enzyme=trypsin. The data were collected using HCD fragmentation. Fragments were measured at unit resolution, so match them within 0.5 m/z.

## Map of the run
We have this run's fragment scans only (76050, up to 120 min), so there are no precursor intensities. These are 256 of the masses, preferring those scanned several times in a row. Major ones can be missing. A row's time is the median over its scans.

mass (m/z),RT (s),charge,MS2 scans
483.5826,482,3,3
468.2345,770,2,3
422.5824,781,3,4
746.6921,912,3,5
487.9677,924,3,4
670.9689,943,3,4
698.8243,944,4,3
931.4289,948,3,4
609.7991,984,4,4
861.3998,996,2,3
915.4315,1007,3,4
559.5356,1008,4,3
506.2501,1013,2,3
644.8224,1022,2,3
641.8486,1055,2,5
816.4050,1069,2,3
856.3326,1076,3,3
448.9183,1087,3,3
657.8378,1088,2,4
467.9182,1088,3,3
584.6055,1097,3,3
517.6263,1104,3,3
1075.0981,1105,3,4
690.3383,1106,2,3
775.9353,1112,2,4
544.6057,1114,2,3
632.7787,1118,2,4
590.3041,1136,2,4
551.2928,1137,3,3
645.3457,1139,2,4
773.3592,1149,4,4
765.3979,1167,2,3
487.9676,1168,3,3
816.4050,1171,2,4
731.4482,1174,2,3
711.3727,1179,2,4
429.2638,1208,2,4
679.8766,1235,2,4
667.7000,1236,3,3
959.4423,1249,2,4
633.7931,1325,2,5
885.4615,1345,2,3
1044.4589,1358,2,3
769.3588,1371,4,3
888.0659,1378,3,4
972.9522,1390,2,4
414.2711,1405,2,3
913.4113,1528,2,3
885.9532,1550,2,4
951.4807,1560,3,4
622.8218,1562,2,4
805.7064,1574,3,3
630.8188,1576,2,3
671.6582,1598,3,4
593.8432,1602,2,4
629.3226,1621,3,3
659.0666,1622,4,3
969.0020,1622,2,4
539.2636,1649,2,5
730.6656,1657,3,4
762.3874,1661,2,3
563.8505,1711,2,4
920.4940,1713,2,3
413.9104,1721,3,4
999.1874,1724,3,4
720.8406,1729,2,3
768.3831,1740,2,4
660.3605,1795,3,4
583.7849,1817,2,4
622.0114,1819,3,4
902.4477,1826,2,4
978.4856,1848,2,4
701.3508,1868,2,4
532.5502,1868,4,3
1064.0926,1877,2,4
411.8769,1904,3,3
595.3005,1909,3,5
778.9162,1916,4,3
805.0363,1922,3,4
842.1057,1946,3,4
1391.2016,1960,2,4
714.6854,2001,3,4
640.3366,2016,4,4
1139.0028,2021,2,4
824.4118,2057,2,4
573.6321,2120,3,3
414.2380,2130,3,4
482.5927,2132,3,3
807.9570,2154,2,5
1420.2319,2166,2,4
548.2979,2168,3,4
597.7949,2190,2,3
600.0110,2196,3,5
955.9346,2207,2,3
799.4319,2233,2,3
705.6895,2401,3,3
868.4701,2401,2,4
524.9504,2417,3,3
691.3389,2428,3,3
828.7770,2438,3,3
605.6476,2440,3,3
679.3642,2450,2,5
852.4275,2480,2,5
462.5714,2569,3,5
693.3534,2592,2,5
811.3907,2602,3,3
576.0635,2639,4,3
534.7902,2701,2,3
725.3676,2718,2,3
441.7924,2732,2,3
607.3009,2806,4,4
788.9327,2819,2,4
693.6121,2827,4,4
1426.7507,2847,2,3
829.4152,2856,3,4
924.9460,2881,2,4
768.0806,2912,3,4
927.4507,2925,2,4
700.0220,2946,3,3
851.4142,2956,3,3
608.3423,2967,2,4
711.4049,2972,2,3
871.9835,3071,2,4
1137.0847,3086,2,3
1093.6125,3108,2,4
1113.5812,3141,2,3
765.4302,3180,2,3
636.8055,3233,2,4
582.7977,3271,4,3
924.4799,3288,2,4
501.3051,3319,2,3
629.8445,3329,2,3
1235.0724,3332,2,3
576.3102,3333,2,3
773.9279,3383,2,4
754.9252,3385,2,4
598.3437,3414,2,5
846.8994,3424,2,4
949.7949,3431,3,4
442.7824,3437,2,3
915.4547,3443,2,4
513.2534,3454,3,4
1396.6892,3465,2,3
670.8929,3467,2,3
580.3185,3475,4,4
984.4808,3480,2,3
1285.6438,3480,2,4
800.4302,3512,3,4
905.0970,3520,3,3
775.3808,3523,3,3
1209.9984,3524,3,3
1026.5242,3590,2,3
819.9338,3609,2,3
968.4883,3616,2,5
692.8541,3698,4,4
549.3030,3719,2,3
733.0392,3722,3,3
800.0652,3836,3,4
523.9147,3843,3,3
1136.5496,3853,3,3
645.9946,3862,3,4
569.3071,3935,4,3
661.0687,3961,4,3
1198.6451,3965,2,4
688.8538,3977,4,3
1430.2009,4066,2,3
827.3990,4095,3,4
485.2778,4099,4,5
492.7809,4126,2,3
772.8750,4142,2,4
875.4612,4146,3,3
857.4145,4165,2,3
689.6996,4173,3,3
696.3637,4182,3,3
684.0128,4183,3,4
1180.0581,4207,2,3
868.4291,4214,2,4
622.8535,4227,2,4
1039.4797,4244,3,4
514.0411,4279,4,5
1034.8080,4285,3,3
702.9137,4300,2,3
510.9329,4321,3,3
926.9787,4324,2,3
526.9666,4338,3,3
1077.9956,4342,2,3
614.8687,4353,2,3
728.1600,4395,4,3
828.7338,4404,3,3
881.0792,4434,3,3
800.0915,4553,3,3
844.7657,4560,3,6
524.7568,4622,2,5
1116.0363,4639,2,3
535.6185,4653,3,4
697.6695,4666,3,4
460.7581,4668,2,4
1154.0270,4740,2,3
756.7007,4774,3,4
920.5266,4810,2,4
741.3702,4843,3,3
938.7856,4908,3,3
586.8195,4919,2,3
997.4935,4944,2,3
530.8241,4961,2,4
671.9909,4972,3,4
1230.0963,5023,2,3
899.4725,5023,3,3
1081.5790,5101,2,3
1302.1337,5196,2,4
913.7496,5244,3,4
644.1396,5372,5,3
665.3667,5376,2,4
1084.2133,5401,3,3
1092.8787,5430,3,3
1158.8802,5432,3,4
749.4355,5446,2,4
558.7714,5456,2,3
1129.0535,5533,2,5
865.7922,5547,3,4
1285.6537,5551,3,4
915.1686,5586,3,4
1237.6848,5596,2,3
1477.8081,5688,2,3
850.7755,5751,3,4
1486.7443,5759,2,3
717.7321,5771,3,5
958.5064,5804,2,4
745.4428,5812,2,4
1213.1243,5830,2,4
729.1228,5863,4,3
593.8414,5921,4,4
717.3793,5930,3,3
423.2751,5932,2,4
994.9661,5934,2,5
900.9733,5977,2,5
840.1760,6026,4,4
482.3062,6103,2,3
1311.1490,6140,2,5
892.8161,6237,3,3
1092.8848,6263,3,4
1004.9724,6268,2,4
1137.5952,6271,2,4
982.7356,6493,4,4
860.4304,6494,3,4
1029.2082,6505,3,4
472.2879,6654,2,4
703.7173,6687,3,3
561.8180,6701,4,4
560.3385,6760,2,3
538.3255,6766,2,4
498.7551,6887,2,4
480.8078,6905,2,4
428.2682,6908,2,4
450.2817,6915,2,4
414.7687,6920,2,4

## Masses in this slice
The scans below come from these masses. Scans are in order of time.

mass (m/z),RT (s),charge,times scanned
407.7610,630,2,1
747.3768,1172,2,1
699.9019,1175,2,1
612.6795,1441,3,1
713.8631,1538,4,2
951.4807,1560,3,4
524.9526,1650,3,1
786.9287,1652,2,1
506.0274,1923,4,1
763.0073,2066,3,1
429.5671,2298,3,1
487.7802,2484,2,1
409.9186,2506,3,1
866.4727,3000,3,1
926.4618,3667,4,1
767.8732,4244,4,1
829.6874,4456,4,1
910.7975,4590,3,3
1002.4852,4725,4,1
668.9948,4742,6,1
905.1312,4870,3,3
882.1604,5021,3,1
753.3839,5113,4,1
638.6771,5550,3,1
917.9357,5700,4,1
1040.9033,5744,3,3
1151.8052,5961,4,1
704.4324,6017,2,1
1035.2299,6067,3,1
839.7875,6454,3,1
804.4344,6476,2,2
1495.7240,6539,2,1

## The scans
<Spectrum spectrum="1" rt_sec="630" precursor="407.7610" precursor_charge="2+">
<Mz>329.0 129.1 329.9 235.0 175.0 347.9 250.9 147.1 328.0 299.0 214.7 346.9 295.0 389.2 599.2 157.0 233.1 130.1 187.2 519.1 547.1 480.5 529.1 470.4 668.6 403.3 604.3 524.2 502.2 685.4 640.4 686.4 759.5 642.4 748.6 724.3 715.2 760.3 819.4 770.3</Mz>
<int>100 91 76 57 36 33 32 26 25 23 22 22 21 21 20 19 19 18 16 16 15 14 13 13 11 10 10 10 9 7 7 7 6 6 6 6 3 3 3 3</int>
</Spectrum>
Labelled peaks: y1 147.1, y3 389.2, y4 502.2, y5 599.2, y1-H2O 129.1, a6 640.4
Proposed sequence: KSPLKNK
Estimated probability: 0.80
Other contenders: none in contention

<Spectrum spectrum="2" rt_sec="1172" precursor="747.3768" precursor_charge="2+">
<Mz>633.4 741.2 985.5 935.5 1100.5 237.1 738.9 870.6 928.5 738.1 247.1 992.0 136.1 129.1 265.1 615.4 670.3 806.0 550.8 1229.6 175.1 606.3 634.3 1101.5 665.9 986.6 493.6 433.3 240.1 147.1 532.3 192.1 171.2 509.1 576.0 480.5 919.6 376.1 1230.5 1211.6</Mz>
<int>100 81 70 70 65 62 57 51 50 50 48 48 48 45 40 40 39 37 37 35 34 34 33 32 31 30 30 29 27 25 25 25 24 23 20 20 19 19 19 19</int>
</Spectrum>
Labelled peaks: y1 147.1, y4 433.3, y5 532.3, y9 928.5, y10 985.5, y10++ 493.6, y11 1100.5, y11++ 550.8, y12 1229.6, y12++ 615.4, y13++ 665.9, b2 265.1, b4 509.1, y1-H2O 129.1, y12-H2O 1211.6, b2-H2O 247.1, b3-H2O 376.1, a2 237.1, prec-H2O++ 738.1, y10 iso1 986.6, y11 iso1 1101.5, y12 iso1 1230.5
Proposed sequence: YTEN(deam)GPEGLVTGKK
Estimated probability: 0.99
Other contenders: none in contention

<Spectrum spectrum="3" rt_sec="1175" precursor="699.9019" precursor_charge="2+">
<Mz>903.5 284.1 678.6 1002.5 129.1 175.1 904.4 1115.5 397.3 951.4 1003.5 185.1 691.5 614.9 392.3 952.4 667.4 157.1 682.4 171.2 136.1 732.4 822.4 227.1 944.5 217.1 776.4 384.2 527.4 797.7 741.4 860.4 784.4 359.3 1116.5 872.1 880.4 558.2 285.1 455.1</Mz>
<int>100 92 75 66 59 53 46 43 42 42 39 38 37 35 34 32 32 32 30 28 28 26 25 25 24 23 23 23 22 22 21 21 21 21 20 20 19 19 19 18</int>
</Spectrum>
Labelled peaks: y6 732.4, y8 903.5, y9 1002.5, y10 1115.5, y10++ 558.2, y11++ 614.9, b2 171.2, b3 284.1, b4 397.3, b7 667.4, y1-H2O 129.1, y8 iso1 904.4, y9 iso1 1003.5, y10 iso1 1116.5
Proposed sequence: GIILVGNEEQKAK
Estimated probability: 0.90
Other contenders: none in contention

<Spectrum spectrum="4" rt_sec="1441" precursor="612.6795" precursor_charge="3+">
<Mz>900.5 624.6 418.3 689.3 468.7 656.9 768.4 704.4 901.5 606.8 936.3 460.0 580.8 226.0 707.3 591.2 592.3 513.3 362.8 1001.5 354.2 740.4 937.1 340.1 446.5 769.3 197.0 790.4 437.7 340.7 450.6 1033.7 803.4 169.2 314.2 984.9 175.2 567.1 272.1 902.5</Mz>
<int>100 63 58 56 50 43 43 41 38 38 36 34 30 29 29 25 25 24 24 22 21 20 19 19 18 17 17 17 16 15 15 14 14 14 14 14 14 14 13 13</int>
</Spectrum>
Labelled peaks: y1 175.2, y5 591.2, y6 704.4, y7 803.4, y8 900.5, y9 1001.5, b6 707.3, b6++ 354.2, b7++ 418.3, b8 936.3, b8++ 468.7, b10++ 567.1, y8++ or y12-H2O+++ 450.6, b8-H2O++ or b12+++ 460.0, b12++ or b6-H2O 689.3, prec-H2O+++ 606.8, y8 iso1 901.5
Proposed sequence: ALRQTHQTPVIMLTAR
Estimated probability: 0.99
Other contenders: none in contention

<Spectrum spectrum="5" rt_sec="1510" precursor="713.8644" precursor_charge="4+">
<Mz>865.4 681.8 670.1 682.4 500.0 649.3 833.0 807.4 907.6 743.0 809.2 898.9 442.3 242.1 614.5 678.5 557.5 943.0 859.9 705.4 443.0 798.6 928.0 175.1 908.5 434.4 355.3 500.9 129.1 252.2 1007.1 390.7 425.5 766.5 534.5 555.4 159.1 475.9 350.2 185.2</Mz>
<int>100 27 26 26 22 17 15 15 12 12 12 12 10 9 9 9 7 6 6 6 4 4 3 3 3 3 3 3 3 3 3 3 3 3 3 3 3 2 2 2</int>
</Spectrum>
Labelled peaks: y1 175.1, y6++ 350.2, y8++ 442.3, y9++ 500.0, y10++ 557.5, y11++ 614.5, y12++ 678.5, y13++ 743.0, y14++ 807.4, y16++ 907.6, y17++ 943.0, y18++ 1007.1, y21+++ 809.2, y22+++ 833.0, y23+++ 865.4, b2 159.1, y6-NH3 682.4, y14-H2O++ 798.6, b3-H2O 242.1
Proposed sequence: ASTPAQRQQASLEEQNN(deam)DALSPAIRR
Estimated probability: 0.90
Other contenders: ASTPAQRQQASLEEQN(deam)NDALSPAIRR (confidence 0.05)
Same sequence; the site is what is uncertain.

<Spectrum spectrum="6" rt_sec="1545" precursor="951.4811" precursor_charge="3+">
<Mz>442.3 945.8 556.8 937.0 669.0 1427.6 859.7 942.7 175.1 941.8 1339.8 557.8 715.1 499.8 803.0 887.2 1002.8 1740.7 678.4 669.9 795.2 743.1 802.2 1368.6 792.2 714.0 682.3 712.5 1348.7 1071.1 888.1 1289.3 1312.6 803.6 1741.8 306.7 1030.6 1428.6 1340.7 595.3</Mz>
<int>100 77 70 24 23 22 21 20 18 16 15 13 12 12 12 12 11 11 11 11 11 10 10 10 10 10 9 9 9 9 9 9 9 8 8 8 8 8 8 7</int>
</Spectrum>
The same neutral mass as scan 5, at another charge. A modification may sit on another residue here, which would move the fragments between the two sites. Shared peaks include scan 5's y1, y8++, y9++, y12++, y13++ and y17++.
Labelled peaks: y1 175.1, y5++ 306.7, y8++ 442.3, y9++ 499.8, y10++ 556.8, y12++ 678.4, y13++ 743.1, y17++ 942.7, y19++ 1071.1, b7 712.5, b13 1368.6, b16 1740.7, b25++ 1339.8, y5-NH3 595.3, y6-NH3 682.3, prec-H2O+++ 945.8, b16 iso1 1741.8
Proposed sequence: ASTPAQRQQASLEEQN(deam)NDALSPAIRR
Estimated probability: 0.80
Other contenders: ASTPAQRQQASLEEQNN(deam)DALSPAIRR (confidence 0.10)
Same sequence; the site is what is uncertain.

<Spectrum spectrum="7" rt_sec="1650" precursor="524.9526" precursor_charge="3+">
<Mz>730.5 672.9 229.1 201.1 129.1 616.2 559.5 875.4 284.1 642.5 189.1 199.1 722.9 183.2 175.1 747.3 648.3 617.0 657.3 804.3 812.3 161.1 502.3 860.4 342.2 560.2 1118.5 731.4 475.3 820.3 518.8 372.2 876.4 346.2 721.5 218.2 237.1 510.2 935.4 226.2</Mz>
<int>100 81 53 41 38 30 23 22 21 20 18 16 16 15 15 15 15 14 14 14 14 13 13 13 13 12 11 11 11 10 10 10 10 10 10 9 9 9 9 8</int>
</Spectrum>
Labelled peaks: y2 218.2, y3 346.2, y4 475.3, y7 804.3, y8 875.4, y9++ 502.3, y10 1118.5, y10++ 560.2, y11++ 616.2, y12++ 672.9, y13++ 730.5, b2 229.1, b3 342.2, y1-H2O 129.1, y6-H2O 657.3, y13-H2O++ 721.5, a2 201.1, y8 iso1 876.4
Proposed sequence: IDLLDKAEAEEKAK
Estimated probability: 0.99
Other contenders: none in contention

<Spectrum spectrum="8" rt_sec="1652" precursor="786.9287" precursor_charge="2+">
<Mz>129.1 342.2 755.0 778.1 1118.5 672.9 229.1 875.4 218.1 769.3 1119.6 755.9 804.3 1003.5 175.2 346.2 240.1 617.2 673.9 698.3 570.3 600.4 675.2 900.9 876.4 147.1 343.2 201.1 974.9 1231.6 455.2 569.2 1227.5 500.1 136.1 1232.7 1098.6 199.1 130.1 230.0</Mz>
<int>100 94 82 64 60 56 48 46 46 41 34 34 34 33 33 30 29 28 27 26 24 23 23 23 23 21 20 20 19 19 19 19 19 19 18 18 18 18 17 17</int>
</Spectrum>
The same neutral mass as scan 7, in a different charge state and at about the same time. Recurring here: that scan's b2, b3, y2, y3, y7, y8, y10 and y12++.
Labelled peaks: y1 147.1, y2 218.1, y3 346.2, y6 675.2, y7 804.3, y8 875.4, y9 1003.5, y10 1118.5, y11 1231.6, y12++ 672.9, b2 229.1, b3 342.2, b4 455.2, b5 570.3, b6 698.3, b7 769.3, b10 1098.6, b11 1227.5, y1-H2O 129.1, a2 or y2-NH3 201.1, prec-H2O++ 778.1, y8 iso1 876.4, y10 iso1 1119.6, y11 iso1 1232.7
Proposed sequence: IDLLDKAEAEEKAK
Estimated probability: 0.99
Other contenders: none in contention

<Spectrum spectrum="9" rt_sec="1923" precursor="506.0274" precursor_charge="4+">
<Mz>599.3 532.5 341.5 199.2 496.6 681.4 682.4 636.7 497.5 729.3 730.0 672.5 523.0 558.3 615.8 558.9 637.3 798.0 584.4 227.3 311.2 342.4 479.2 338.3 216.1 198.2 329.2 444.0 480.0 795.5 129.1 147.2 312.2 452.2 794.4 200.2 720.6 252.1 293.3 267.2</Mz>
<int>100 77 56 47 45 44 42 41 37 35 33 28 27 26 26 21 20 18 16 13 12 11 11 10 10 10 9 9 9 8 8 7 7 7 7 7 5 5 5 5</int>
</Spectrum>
Labelled peaks: -
Proposed sequence: unassigned

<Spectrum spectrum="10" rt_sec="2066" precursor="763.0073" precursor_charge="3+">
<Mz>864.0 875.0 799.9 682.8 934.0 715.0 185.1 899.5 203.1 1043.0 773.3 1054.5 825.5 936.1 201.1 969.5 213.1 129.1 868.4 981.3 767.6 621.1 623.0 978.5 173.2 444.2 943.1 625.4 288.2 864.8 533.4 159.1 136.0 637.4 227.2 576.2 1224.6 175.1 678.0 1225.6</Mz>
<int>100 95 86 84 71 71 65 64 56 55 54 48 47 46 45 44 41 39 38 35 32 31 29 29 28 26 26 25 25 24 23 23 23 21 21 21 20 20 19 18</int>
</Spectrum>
Labelled peaks: y2 203.1, y15++ 767.6, b2 201.1, b11++ 576.2, b12++ 625.4, b13++ 682.8, b15++ 799.9, b16++ 864.0, b17++ 899.5, b18++ 943.1, b20++ 1043.0, y2-H2O 185.1, b18-H2O++ 934.0, b19-H2O++ 969.5, a2 173.2, b9 or b19++ 978.5, imm(Y) 136.0
Proposed sequence: AEEHISSSHGDVDYAQASAELA
Estimated probability: 0.99
Other contenders: none in contention

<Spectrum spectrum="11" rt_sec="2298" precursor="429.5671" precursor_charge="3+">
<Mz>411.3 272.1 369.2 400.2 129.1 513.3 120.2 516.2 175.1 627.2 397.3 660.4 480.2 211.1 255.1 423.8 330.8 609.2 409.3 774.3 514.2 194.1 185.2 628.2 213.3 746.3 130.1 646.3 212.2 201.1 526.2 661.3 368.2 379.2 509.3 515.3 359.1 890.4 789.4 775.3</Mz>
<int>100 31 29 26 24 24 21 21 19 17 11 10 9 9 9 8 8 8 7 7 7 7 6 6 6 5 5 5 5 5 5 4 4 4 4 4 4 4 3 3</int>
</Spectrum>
Labelled peaks: y2 272.1, y3 369.2, y3++ 185.2, y6 660.4, y6++ 330.8, y7 789.4, b3++ 129.1, y2-NH3 255.1, b4-NH3 368.2, b5-H2O 480.2, y4 or y9++ 516.2, prec-H2O+++ 423.8, y6 iso1 661.3
Proposed sequence: KAGQLESGFPRP
Estimated probability: 0.99
Other contenders: none in contention

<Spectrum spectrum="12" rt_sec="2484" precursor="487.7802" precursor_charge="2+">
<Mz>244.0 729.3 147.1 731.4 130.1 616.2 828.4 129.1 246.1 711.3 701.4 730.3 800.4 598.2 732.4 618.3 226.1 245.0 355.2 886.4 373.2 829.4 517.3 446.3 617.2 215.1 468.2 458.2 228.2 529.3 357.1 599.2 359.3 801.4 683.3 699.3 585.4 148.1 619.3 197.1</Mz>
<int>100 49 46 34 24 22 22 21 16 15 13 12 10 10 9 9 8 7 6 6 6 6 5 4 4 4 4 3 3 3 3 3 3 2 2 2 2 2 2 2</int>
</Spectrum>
Labelled peaks: y1 147.1, y2 246.1, y3 359.3, y6 731.4, b2 244.0, b5 616.2, b6 729.3, b7 828.4, y1-H2O 129.1, y1-NH3 130.1, b2-H2O 226.1, b5-H2O 598.2, b6-H2O 711.3, a6 701.4, a7 800.4, b5 iso1 617.2, b6 iso1 730.3, y6 iso1 732.4, b7 iso1 829.4
Proposed sequence: DKDKELVK
Estimated probability: 0.98
Other contenders: none in contention

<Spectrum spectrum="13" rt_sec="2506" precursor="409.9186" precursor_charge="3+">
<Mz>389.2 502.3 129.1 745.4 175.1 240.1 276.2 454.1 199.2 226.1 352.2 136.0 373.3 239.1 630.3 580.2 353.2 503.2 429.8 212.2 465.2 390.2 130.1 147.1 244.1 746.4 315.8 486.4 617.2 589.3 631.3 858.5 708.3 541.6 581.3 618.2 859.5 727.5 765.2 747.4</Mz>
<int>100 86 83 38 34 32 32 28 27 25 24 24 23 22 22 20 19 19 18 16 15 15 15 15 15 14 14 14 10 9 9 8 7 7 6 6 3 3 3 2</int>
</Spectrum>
Labelled peaks: y1 175.1, y2 276.2, y3 389.2, y4 502.3, y5 630.3, y5++ 315.8, y6 745.4, y6++ 373.3, y7 858.5, y7++ 429.8, y8++ 486.4, b2++ 129.1, y6-H2O 727.5, b2-H2O 239.1, b2-NH3 240.1, b3-H2O 352.2, b4-H2O 465.2, b5-H2O 580.2, b6-H2O 708.3, y3 iso1 390.2, y4 iso1 503.2, b5-H2O iso1 581.3, y5 iso1 631.3, y6 iso1 746.4, y7 iso1 859.5
Proposed sequence: QQLIDKLLTR
Estimated probability: 0.99
Other contenders: none in contention

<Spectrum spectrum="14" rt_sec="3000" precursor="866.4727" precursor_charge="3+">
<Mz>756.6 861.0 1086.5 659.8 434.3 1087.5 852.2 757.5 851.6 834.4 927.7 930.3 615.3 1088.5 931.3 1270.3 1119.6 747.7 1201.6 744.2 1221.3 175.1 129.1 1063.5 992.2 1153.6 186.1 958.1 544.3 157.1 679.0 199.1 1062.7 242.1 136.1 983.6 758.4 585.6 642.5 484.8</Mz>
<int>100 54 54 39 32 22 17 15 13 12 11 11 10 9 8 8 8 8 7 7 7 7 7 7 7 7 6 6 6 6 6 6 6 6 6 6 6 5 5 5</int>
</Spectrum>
Labelled peaks: -
Proposed sequence: none found

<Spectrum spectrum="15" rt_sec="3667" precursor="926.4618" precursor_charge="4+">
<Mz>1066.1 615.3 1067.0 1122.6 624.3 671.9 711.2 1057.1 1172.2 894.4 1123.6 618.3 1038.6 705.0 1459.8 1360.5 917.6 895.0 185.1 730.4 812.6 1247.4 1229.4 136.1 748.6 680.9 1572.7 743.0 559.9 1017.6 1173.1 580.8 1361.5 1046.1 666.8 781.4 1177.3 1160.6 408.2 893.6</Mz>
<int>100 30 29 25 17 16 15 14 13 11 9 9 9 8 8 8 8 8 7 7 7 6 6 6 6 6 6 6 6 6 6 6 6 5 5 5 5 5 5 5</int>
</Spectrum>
Labelled peaks: y4 408.2, y6 618.3, y7 781.4, y10 1038.6, y19++ 1017.6, y20++ 1066.1, y20+++ 711.2, y22++ 1172.2, b12 1160.6, b12++ 580.8, b13 1247.4, b13++ 624.3, b14 1360.5, b14++ 680.9, b15 1459.8, b16 1572.7, y20-H2O++ 1057.1, y20-H2O+++ 705.0, b13-H2O 1229.4, b14-H2O++ 671.9, b13-H2O++ or b19+++ 615.3, y21++ or y11-NH3 1122.6, imm(Y) 136.1, b14 iso1 1361.5
Proposed sequence: SSAAGAERTAEESLVLPSSGHIFEHTLGSYPISSSK
Estimated probability: 0.90
Other contenders: none in contention

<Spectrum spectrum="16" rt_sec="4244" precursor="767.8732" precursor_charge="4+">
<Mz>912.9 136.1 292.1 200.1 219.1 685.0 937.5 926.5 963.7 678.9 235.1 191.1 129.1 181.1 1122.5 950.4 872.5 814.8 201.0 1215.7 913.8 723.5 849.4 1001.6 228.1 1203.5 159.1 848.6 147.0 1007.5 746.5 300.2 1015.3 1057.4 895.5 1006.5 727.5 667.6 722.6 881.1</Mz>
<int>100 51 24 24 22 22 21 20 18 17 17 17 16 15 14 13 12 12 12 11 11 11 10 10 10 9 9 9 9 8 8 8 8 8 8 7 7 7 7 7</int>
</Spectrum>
Labelled peaks: y1 147.0, y7 895.5, y16++ 937.5, y17++ 1001.6, y19++ 1122.5, y21++ 1215.7, y22+++ 848.6, y23+++ 872.5, y24+++ 926.5, b2 292.1, b3++ 228.1, y1-H2O 129.1, imm(Y) 136.1
Proposed sequence: YQYALSVLEKPMDFTGNDTYNLDRSK
Estimated probability: 0.90
Other contenders: none in contention

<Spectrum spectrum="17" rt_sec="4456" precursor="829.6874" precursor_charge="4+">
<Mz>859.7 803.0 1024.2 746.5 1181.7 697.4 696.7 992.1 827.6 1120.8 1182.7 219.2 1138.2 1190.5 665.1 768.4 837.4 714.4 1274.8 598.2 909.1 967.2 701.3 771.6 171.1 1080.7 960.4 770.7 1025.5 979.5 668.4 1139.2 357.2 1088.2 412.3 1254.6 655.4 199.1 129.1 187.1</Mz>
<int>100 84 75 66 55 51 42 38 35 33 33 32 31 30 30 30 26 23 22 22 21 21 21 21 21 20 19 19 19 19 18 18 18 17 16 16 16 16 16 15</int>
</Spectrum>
Labelled peaks: y6 746.5, y11++ 668.4, y14++ 803.0, y15++ 859.7, y16++ 909.1, y18++ 1024.2, y19++ 1080.7, y20++ 1138.2, y21++ 1181.7, y23++ 1274.8, b2 171.1, b4 412.3, b6 598.2, b7 655.4, b8 768.4, y1-H2O 129.1, b9-H2O 837.4
Proposed sequence: VALQDAGLSVSDIDDVILVGGQTRM(ox)PM(ox)VQKK
Estimated probability: 0.98
Other contenders: none in contention

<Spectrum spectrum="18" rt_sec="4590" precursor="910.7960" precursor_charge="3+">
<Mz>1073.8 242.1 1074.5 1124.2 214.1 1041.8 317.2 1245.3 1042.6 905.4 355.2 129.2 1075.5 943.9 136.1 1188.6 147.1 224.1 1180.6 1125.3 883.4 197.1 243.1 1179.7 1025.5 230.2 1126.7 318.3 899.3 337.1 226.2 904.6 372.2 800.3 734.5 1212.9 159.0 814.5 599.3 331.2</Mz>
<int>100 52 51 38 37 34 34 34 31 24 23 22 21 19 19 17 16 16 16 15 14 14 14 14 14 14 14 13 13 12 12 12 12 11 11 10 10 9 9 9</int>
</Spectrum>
Labelled peaks: y1 147.1, y3 317.2, y9 1075.5, y16++ 943.9, y18++ 1073.8, y19++ 1124.2, y20++ 1188.6, b2 242.1, b3 355.2, b2-H2O 224.1, b3-H2O 337.1, b8-H2O 883.4, a2 214.1, prec-H2O+++ 904.6, imm(Y) 136.1, imm(W) 159.0
Proposed sequence: QLIQTPYGSAWM(ox)YVYQRPVDGLK isolated at M+1
Estimated probability: 0.65
Other contenders: QLIQTPYGSAWM(ox)YVYQ(deam)RPVDGLK (confidence 0.05)
The extra dalton could be deamidation or an isotope peak.

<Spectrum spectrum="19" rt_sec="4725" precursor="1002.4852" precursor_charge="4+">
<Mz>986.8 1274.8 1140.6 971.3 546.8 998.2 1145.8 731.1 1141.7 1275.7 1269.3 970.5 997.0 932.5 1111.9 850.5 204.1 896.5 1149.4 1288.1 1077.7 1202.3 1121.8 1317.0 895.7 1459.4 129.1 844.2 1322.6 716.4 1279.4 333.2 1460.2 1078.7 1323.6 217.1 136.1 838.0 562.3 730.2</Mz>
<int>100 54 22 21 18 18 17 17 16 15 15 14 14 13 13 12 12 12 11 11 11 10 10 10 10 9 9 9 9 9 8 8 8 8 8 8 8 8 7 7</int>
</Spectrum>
Labelled peaks: y2 204.1, y3 333.2, y6 562.3, y18++ 932.5, y19++ 997.0, y24++ 1274.8, y24+++ 850.5, b8++ 546.8, b10 1322.6, b11++ 730.2, b18++ 1121.8, b28+++ 1111.9, b29+++ 1149.4, b31+++ 1202.3, y1-H2O 129.1, prec-H2O++++ 998.2, imm(Y) 136.1, b10 iso1 1323.6
Proposed sequence: M(ox)RHYEIVFMVHPDQSEQVPGMIERYTAAITGAEGK
Estimated probability: 0.80
Other contenders: MRHYEIVFM(ox)VHPDQSEQVPGMIERYTAAITGAEGK (confidence 0.05)
Same sequence; the site is what is uncertain.

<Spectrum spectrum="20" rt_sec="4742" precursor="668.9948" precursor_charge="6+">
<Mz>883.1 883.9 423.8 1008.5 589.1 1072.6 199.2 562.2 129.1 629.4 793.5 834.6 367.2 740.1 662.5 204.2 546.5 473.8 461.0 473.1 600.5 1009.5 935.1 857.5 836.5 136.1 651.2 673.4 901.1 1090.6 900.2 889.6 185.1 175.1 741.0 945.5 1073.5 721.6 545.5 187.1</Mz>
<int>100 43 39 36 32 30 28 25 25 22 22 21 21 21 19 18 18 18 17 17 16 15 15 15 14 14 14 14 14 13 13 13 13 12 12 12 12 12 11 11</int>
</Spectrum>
Labelled peaks: y2 204.2, y5 461.0, y6 562.2, b5++ 367.2, b6++ 423.8, b7 945.5, b13++ 836.5, b16++ 1008.5, b17++ 1072.6, y1-H2O 129.1, y2-NH3 187.1, imm(Y) 136.1
Proposed sequence: M(ox)RHYEIVFMVHPDQSEQVPGM(ox)IERYTGAITGAEGK
Estimated probability: 0.90
Other contenders: none in contention

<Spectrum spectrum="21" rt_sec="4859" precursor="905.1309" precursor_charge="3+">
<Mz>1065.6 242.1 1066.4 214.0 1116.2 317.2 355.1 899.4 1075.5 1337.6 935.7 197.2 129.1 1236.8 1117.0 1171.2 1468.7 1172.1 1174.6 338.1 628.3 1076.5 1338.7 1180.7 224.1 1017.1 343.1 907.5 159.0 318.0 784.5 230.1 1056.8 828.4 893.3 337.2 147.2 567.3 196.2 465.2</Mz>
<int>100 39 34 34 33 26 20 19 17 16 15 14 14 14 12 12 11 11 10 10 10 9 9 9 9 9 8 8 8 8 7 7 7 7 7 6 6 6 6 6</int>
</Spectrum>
Labelled peaks: y1 147.2, y3 317.2, y6 628.3, y7 784.5, y9 1075.5, y10 1174.6, y11 1337.6, y12 1468.7, y13++ 828.4, y16++ 935.7, y17++ 1017.1, y18++ 1065.6, y19++ 1116.2, y21++ 1236.8, b2 242.1, b3 355.1, y1-H2O 129.1, y20-H2O++ 1171.2, b2-H2O 224.1, b3-H2O 337.2, b3-NH3 338.1, b4-H2O 465.2, b5-NH3 567.3, a2 214.0, prec-H2O+++ 899.4, imm(W) 159.0, y9 iso1 1076.5, y11 iso1 1338.7
Proposed sequence: QLIQTPYGSAWMYVYQRPVDGLK
Estimated probability: 0.99
Other contenders: none in contention

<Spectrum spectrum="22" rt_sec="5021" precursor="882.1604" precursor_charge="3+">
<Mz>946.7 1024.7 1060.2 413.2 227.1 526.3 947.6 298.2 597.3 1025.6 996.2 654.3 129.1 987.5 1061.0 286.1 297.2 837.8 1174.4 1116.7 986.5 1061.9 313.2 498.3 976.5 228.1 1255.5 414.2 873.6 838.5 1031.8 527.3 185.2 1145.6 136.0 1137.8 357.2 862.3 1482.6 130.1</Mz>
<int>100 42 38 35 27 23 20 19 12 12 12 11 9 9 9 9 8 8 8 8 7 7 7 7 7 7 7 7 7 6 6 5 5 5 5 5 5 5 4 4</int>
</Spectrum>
Labelled peaks: y20++ 946.7, y21++ 996.2, b5 498.3, b10 1024.7, b22++ 1060.2, b13-NH3++ 597.3, a4 357.2, a2 or y1-H2O 129.1, b8++ or y8++ 413.2, b6 or y13++ 654.3, y21-NH3++ or y21-H2O++ 987.5, b10 iso1 1025.6
Proposed sequence: VGMPLRVAVTGAGQSPALDVTVHAIGK
Estimated probability: 0.50
Other contenders: none in contention

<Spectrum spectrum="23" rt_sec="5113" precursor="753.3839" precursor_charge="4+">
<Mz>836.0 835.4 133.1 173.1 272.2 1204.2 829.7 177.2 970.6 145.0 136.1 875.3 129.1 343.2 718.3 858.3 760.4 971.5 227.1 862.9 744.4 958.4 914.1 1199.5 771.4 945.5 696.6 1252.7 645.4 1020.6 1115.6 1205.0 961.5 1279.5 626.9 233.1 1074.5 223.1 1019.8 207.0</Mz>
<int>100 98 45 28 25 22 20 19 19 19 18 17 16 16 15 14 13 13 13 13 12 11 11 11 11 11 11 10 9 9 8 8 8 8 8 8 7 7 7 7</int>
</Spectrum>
Labelled peaks: y5 645.4, y6 760.4, y7 875.3, y9 1074.5, y11++ 696.6, y14++ 862.9, y16++ 970.6, y17++ 1019.8, y18+++ 718.3, y21++ 1204.2, y22++ 1252.7, y22+++ 835.4, b2 173.1, b3 272.2, b4 343.2, b8 771.4, b9 858.3, y16-H2O++ 961.5, a2 145.0, imm(Y) 136.1
Proposed sequence: TAVAYPPASLVNTFGEWMAKN(deam)DKTQLR isolated at M+1
Estimated probability: 0.90
Other contenders: none in contention

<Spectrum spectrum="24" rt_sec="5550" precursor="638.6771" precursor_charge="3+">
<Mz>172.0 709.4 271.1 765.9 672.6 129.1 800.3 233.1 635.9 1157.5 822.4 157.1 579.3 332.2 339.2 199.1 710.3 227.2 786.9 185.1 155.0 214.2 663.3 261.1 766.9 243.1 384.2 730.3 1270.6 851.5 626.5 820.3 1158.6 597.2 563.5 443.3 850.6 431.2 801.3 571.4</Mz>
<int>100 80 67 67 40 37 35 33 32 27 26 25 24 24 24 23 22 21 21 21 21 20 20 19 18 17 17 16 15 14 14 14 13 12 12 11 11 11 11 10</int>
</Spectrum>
Labelled peaks: y4 332.2, y5 431.2, y7 663.3, y8 800.3, y11 1157.5, y11++ 579.3, y12 1270.6, y12++ 635.9, y13++ 709.4, y14++ 765.9, y15++ 822.4, b2 172.0, b3 271.1, b4 384.2, b11++ 626.5, b15++ 820.3, y1-H2O 129.1, b2-NH3 155.0, a3 243.1, y8 iso1 801.3, y11 iso1 1158.6
Proposed sequence: GNVILFIDELHTMVGAGK
Estimated probability: 0.99
Other contenders: none in contention

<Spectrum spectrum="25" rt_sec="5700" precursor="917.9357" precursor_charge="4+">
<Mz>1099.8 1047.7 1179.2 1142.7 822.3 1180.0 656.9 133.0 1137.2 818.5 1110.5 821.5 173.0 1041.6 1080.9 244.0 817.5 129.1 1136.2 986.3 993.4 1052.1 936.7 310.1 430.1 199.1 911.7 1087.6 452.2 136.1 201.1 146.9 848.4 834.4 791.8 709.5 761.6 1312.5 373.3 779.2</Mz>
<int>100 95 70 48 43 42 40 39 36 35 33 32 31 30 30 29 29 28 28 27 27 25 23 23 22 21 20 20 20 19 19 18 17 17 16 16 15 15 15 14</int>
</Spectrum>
Labelled peaks: y1 146.9, y2 310.1, y4 452.2, y11 1312.5, y11++ 656.9, y23+++ 936.7, y26+++ 1047.7, y28+++ 1099.8, y29+++ 1142.7, b2 173.0, b3 244.0, b4 373.3, b5 430.1, b21++ 1179.2, y1-H2O 129.1, a9 834.4, y18++ or y27+++ 1080.9, imm(Y) 136.1
Proposed sequence: N(deam)GAEGVGLYRTEFLFMDRDALPTEEEQFAAYK
Estimated probability: 0.90
Other contenders: none in contention

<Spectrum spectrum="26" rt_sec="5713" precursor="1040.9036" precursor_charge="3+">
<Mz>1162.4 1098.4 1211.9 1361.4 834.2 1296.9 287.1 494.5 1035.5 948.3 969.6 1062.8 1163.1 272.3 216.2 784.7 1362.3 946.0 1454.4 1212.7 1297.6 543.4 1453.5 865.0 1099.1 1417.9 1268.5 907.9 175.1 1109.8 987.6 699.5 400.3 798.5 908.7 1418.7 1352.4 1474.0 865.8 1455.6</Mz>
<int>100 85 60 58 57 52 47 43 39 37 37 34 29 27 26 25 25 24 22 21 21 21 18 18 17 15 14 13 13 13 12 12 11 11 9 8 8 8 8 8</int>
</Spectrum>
Labelled peaks: y1 175.1, y4 543.4, y4++ 272.3, y8 987.6, y8++ 494.5, y14++ 784.7, y15++ 834.2, y17++ 948.3, y19++ 1062.8, y20++ 1098.4, y21++ 1162.4, y22++ 1211.9, y23++ 1268.5, y24++ 1296.9, y24+++ 865.0, y25++ 1361.4, y25+++ 907.9, y26++ 1417.9, y26+++ 946.0, y27++ 1453.5, b2 216.2, b3 287.1, b4 400.3, b7 699.5, b8 798.5, b28++ 1474.0, y25-H2O++ 1352.4, b9-H2O 908.7
Proposed sequence: SQAIEGLVKANDIDVPAALIDSEIDVLRR
Estimated probability: 0.99
Other contenders: none in contention

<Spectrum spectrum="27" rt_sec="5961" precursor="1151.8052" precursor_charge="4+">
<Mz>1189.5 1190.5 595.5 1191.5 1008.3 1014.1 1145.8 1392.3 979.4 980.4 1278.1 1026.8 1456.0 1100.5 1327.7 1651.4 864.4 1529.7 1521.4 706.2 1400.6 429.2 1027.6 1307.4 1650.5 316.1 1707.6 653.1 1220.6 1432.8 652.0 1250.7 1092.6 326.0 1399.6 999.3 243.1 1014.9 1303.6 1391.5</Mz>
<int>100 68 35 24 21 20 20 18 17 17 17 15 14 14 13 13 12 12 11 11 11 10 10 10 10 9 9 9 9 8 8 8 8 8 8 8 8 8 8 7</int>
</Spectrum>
Labelled peaks: y18++ 1014.1, y20++ 1145.8, b2 243.1, b28++ 1650.5, b29++ 1707.6, b36+++ 1400.6, y8-NH3 864.4, b6-H2O or y11++ 595.5
Proposed sequence: ELLLSGM(ox)PEIDVNDWIKNTEYTSGYEREDPVIQFVTGSSR
Estimated probability: 0.30
Other contenders: ELLLSGMPEIDVNDW(ox)IKNTEYTSGYEREDPVIQFVTGSSR (confidence 0.05)
Same sequence; the site is what is uncertain.

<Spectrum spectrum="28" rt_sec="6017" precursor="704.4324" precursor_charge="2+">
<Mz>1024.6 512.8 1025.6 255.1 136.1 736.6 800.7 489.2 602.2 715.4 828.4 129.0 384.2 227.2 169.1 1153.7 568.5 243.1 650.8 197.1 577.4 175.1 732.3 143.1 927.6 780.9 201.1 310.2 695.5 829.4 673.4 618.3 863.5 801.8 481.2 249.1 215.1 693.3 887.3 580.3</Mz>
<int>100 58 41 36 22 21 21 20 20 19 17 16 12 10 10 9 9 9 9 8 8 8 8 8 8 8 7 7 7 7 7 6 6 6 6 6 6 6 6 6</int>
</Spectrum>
Labelled peaks: y1 175.1, y4 489.2, y5 602.2, y6 715.4, y7 828.4, y8 927.6, y9 1024.6, y9++ 512.8, y10 1153.7, y10++ 577.4, b2 255.1, b3 384.2, b4 481.2, b5 580.3, b6 693.3, y10-H2O++ 568.5, a2 227.2, prec-H2O++ 695.5, y7 iso1 829.4, y9 iso1 1025.6
Proposed sequence: (fo)-LLEPVLLLGKER
Estimated probability: 0.85
Other contenders: none in contention

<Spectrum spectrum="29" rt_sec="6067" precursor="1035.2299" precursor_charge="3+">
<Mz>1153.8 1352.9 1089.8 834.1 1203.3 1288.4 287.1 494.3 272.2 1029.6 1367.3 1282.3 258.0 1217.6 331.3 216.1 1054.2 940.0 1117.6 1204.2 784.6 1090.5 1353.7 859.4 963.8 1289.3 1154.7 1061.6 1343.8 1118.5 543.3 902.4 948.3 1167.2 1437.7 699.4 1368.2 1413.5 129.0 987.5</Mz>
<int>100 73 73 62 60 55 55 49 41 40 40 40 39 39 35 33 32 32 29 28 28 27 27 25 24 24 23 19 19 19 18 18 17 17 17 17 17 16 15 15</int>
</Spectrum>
Relative to scan 26, the neutral mass is about 17.02 Da lighter. The peaks in common include that scan's b7, y4, y4++, y8, y8++, y14++, y15++ and y17++. Shifted by that mass, divided by the ion's charge: that scan's y19++ to 1054.2, y20++ to 1089.8, y21++ to 1153.8, y22++ to 1203.3, y24++ to 1288.4.
Labelled peaks: y2 331.3, y4 543.3, y4++ 272.2, y8 987.5, y8++ 494.3, y14++ 784.6, y15++ 834.1, y17++ 948.3, y19++ 1054.2, y20++ 1089.8, y21++ 1153.8, y22++ 1203.3, y24++ 1288.4, y24+++ 859.4, y25++ 1352.9, y25+++ 902.4, y26+++ 940.0, y27+++ 963.8, b2 216.1, b3 287.1, b7 699.4, b14 1437.7, b23++ 1167.2, y25-H2O++ 1343.8, prec-H2O+++ 1029.6
Proposed sequence: SQAIEGLVKAN(-nh3)DIDVPAALIDSEIDVLRR
Estimated probability: 0.70
Other contenders: none in contention

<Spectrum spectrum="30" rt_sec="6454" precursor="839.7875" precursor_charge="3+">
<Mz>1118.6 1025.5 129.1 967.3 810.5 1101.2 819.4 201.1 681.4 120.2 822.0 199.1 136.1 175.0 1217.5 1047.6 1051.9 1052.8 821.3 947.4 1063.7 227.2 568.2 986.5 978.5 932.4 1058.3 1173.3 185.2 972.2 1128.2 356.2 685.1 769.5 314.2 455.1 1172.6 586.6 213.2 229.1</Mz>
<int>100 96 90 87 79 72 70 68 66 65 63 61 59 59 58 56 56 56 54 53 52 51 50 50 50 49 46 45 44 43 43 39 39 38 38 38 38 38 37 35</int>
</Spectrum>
Labelled peaks: y1 175.0, y7 819.4, y8 932.4, y9 1047.6, y10 1118.6, y11 1217.5, b4 356.2, b5 455.1, b6 568.2, b7 681.4, b8 810.5, b10 1025.5, a1 129.1, b11 or b22++ 1172.6, imm(F) 120.2
Proposed sequence: RGAAVIIESQFQVADLMVDLVSR
Estimated probability: 0.99
Other contenders: none in contention

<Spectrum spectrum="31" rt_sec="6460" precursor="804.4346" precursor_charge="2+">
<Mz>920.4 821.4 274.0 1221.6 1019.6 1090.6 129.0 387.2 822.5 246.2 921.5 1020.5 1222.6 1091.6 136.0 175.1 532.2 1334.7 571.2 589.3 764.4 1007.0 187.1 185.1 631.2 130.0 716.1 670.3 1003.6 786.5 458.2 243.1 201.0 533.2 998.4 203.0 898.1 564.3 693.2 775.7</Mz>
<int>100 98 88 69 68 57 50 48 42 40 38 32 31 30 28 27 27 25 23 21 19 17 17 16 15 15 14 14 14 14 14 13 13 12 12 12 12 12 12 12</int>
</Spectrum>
Labelled peaks: y1 175.1, y4 564.3, y6 764.4, y7 821.4, y8 920.4, y9 1019.6, y10 1090.6, y11 1221.6, y12 1334.7, b2 274.0, b3 387.2, b5 589.3, b5-H2O 571.2, b6-H2O 670.3, a2 246.2, imm(Y) 136.0, y7 iso1 822.5, y8 iso1 921.5, y9 iso1 1020.5, y10 iso1 1091.6, y11 iso1 1222.6
Proposed sequence: SWLMAVVGAEYILR
Estimated probability: 0.99
Other contenders: none in contention

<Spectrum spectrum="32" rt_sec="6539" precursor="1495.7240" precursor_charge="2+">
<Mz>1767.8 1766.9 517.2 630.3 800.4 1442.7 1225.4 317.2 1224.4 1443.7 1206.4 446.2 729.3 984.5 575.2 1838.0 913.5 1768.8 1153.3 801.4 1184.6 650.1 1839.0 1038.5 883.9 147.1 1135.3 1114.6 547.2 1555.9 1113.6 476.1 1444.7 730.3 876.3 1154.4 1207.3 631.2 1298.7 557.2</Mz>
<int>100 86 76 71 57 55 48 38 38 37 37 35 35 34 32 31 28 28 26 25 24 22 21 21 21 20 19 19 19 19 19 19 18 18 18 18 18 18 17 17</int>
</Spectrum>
Labelled peaks: y1 147.1, y3 317.2, y4 446.2, y5 517.2, y6 630.3, y7 729.3, y8 800.4, y9 913.5, y10 984.5, y11 1113.6, y12 1184.6, y13 1298.7, y15 1442.7, y16 1555.9, y18 1766.9, y18++ 883.9, y19 1838.0, b5 476.1, b6 575.2, b9 876.3, b12 1153.3, b13 1224.4, b6-H2O 557.2, b12-H2O 1135.3, b13-H2O 1206.4, a6 547.2, y6 iso1 631.2, y8 iso1 801.4, b12 iso1 1154.4, y15 iso1 1443.7, y18 iso1 1767.8, y19 iso1 1839.0
Proposed sequence: GMN(deam)TAVGDEGGYAPNLGSNAEALAVIAEAVK
Estimated probability: 0.90
Other contenders: none in contention

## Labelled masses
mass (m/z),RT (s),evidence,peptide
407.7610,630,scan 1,KSPLKNK (uncertain)
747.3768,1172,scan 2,YTEN(deam)GPEGLVTGKK
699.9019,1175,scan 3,GIILVGNEEQKAK
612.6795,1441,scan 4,ALRQTHQTPVIMLTAR
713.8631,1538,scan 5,ASTPAQRQQASLEEQNN(deam)DALSPAIRR (site uncertain)
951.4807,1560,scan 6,ASTPAQRQQASLEEQN(deam)NDALSPAIRR (site uncertain)
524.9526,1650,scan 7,IDLLDKAEAEEKAK
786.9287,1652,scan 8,IDLLDKAEAEEKAK
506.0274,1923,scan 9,no label
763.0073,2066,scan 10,AEEHISSSHGDVDYAQASAELA
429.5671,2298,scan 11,KAGQLESGFPRP
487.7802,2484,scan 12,DKDKELVK
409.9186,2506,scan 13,QQLIDKLLTR
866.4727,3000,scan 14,no label
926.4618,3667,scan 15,SSAAGAERTAEESLVLPSSGHIFEHTLGSYPISSSK
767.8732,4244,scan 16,YQYALSVLEKPMDFTGNDTYNLDRSK
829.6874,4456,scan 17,VALQDAGLSVSDIDDVILVGGQTRM(ox)PM(ox)VQKK
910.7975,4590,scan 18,QLIQTPYGSAWM(ox)YVYQRPVDGLK isolated at M+1 (uncertain)
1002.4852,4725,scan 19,M(ox)RHYEIVFMVHPDQSEQVPGMIERYTAAITGAEGK (site uncertain)
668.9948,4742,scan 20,M(ox)RHYEIVFMVHPDQSEQVPGM(ox)IERYTGAITGAEGK
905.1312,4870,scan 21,QLIQTPYGSAWMYVYQRPVDGLK
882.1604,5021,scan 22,VGMPLRVAVTGAGQSPALDVTVHAIGK (only a guess)
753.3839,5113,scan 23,TAVAYPPASLVNTFGEWMAKN(deam)DKTQLR isolated at M+1
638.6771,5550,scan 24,GNVILFIDELHTMVGAGK
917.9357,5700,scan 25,N(deam)GAEGVGLYRTEFLFMDRDALPTEEEQFAAYK
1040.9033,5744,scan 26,SQAIEGLVKANDIDVPAALIDSEIDVLRR
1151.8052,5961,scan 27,ELLLSGM(ox)PEIDVNDWIKNTEYTSGYEREDPVIQFVTGSSR (only a guess)
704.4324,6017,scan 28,(fo)-LLEPVLLLGKER
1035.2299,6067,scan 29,SQAIEGLVKAN(-nh3)DIDVPAALIDSEIDVLRR (uncertain)
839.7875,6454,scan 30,RGAAVIIESQFQVADLMVDLVSR
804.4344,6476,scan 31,SWLMAVVGAEYILR
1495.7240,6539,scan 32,GMN(deam)TAVGDEGGYAPNLGSNAEALAVIAEAVK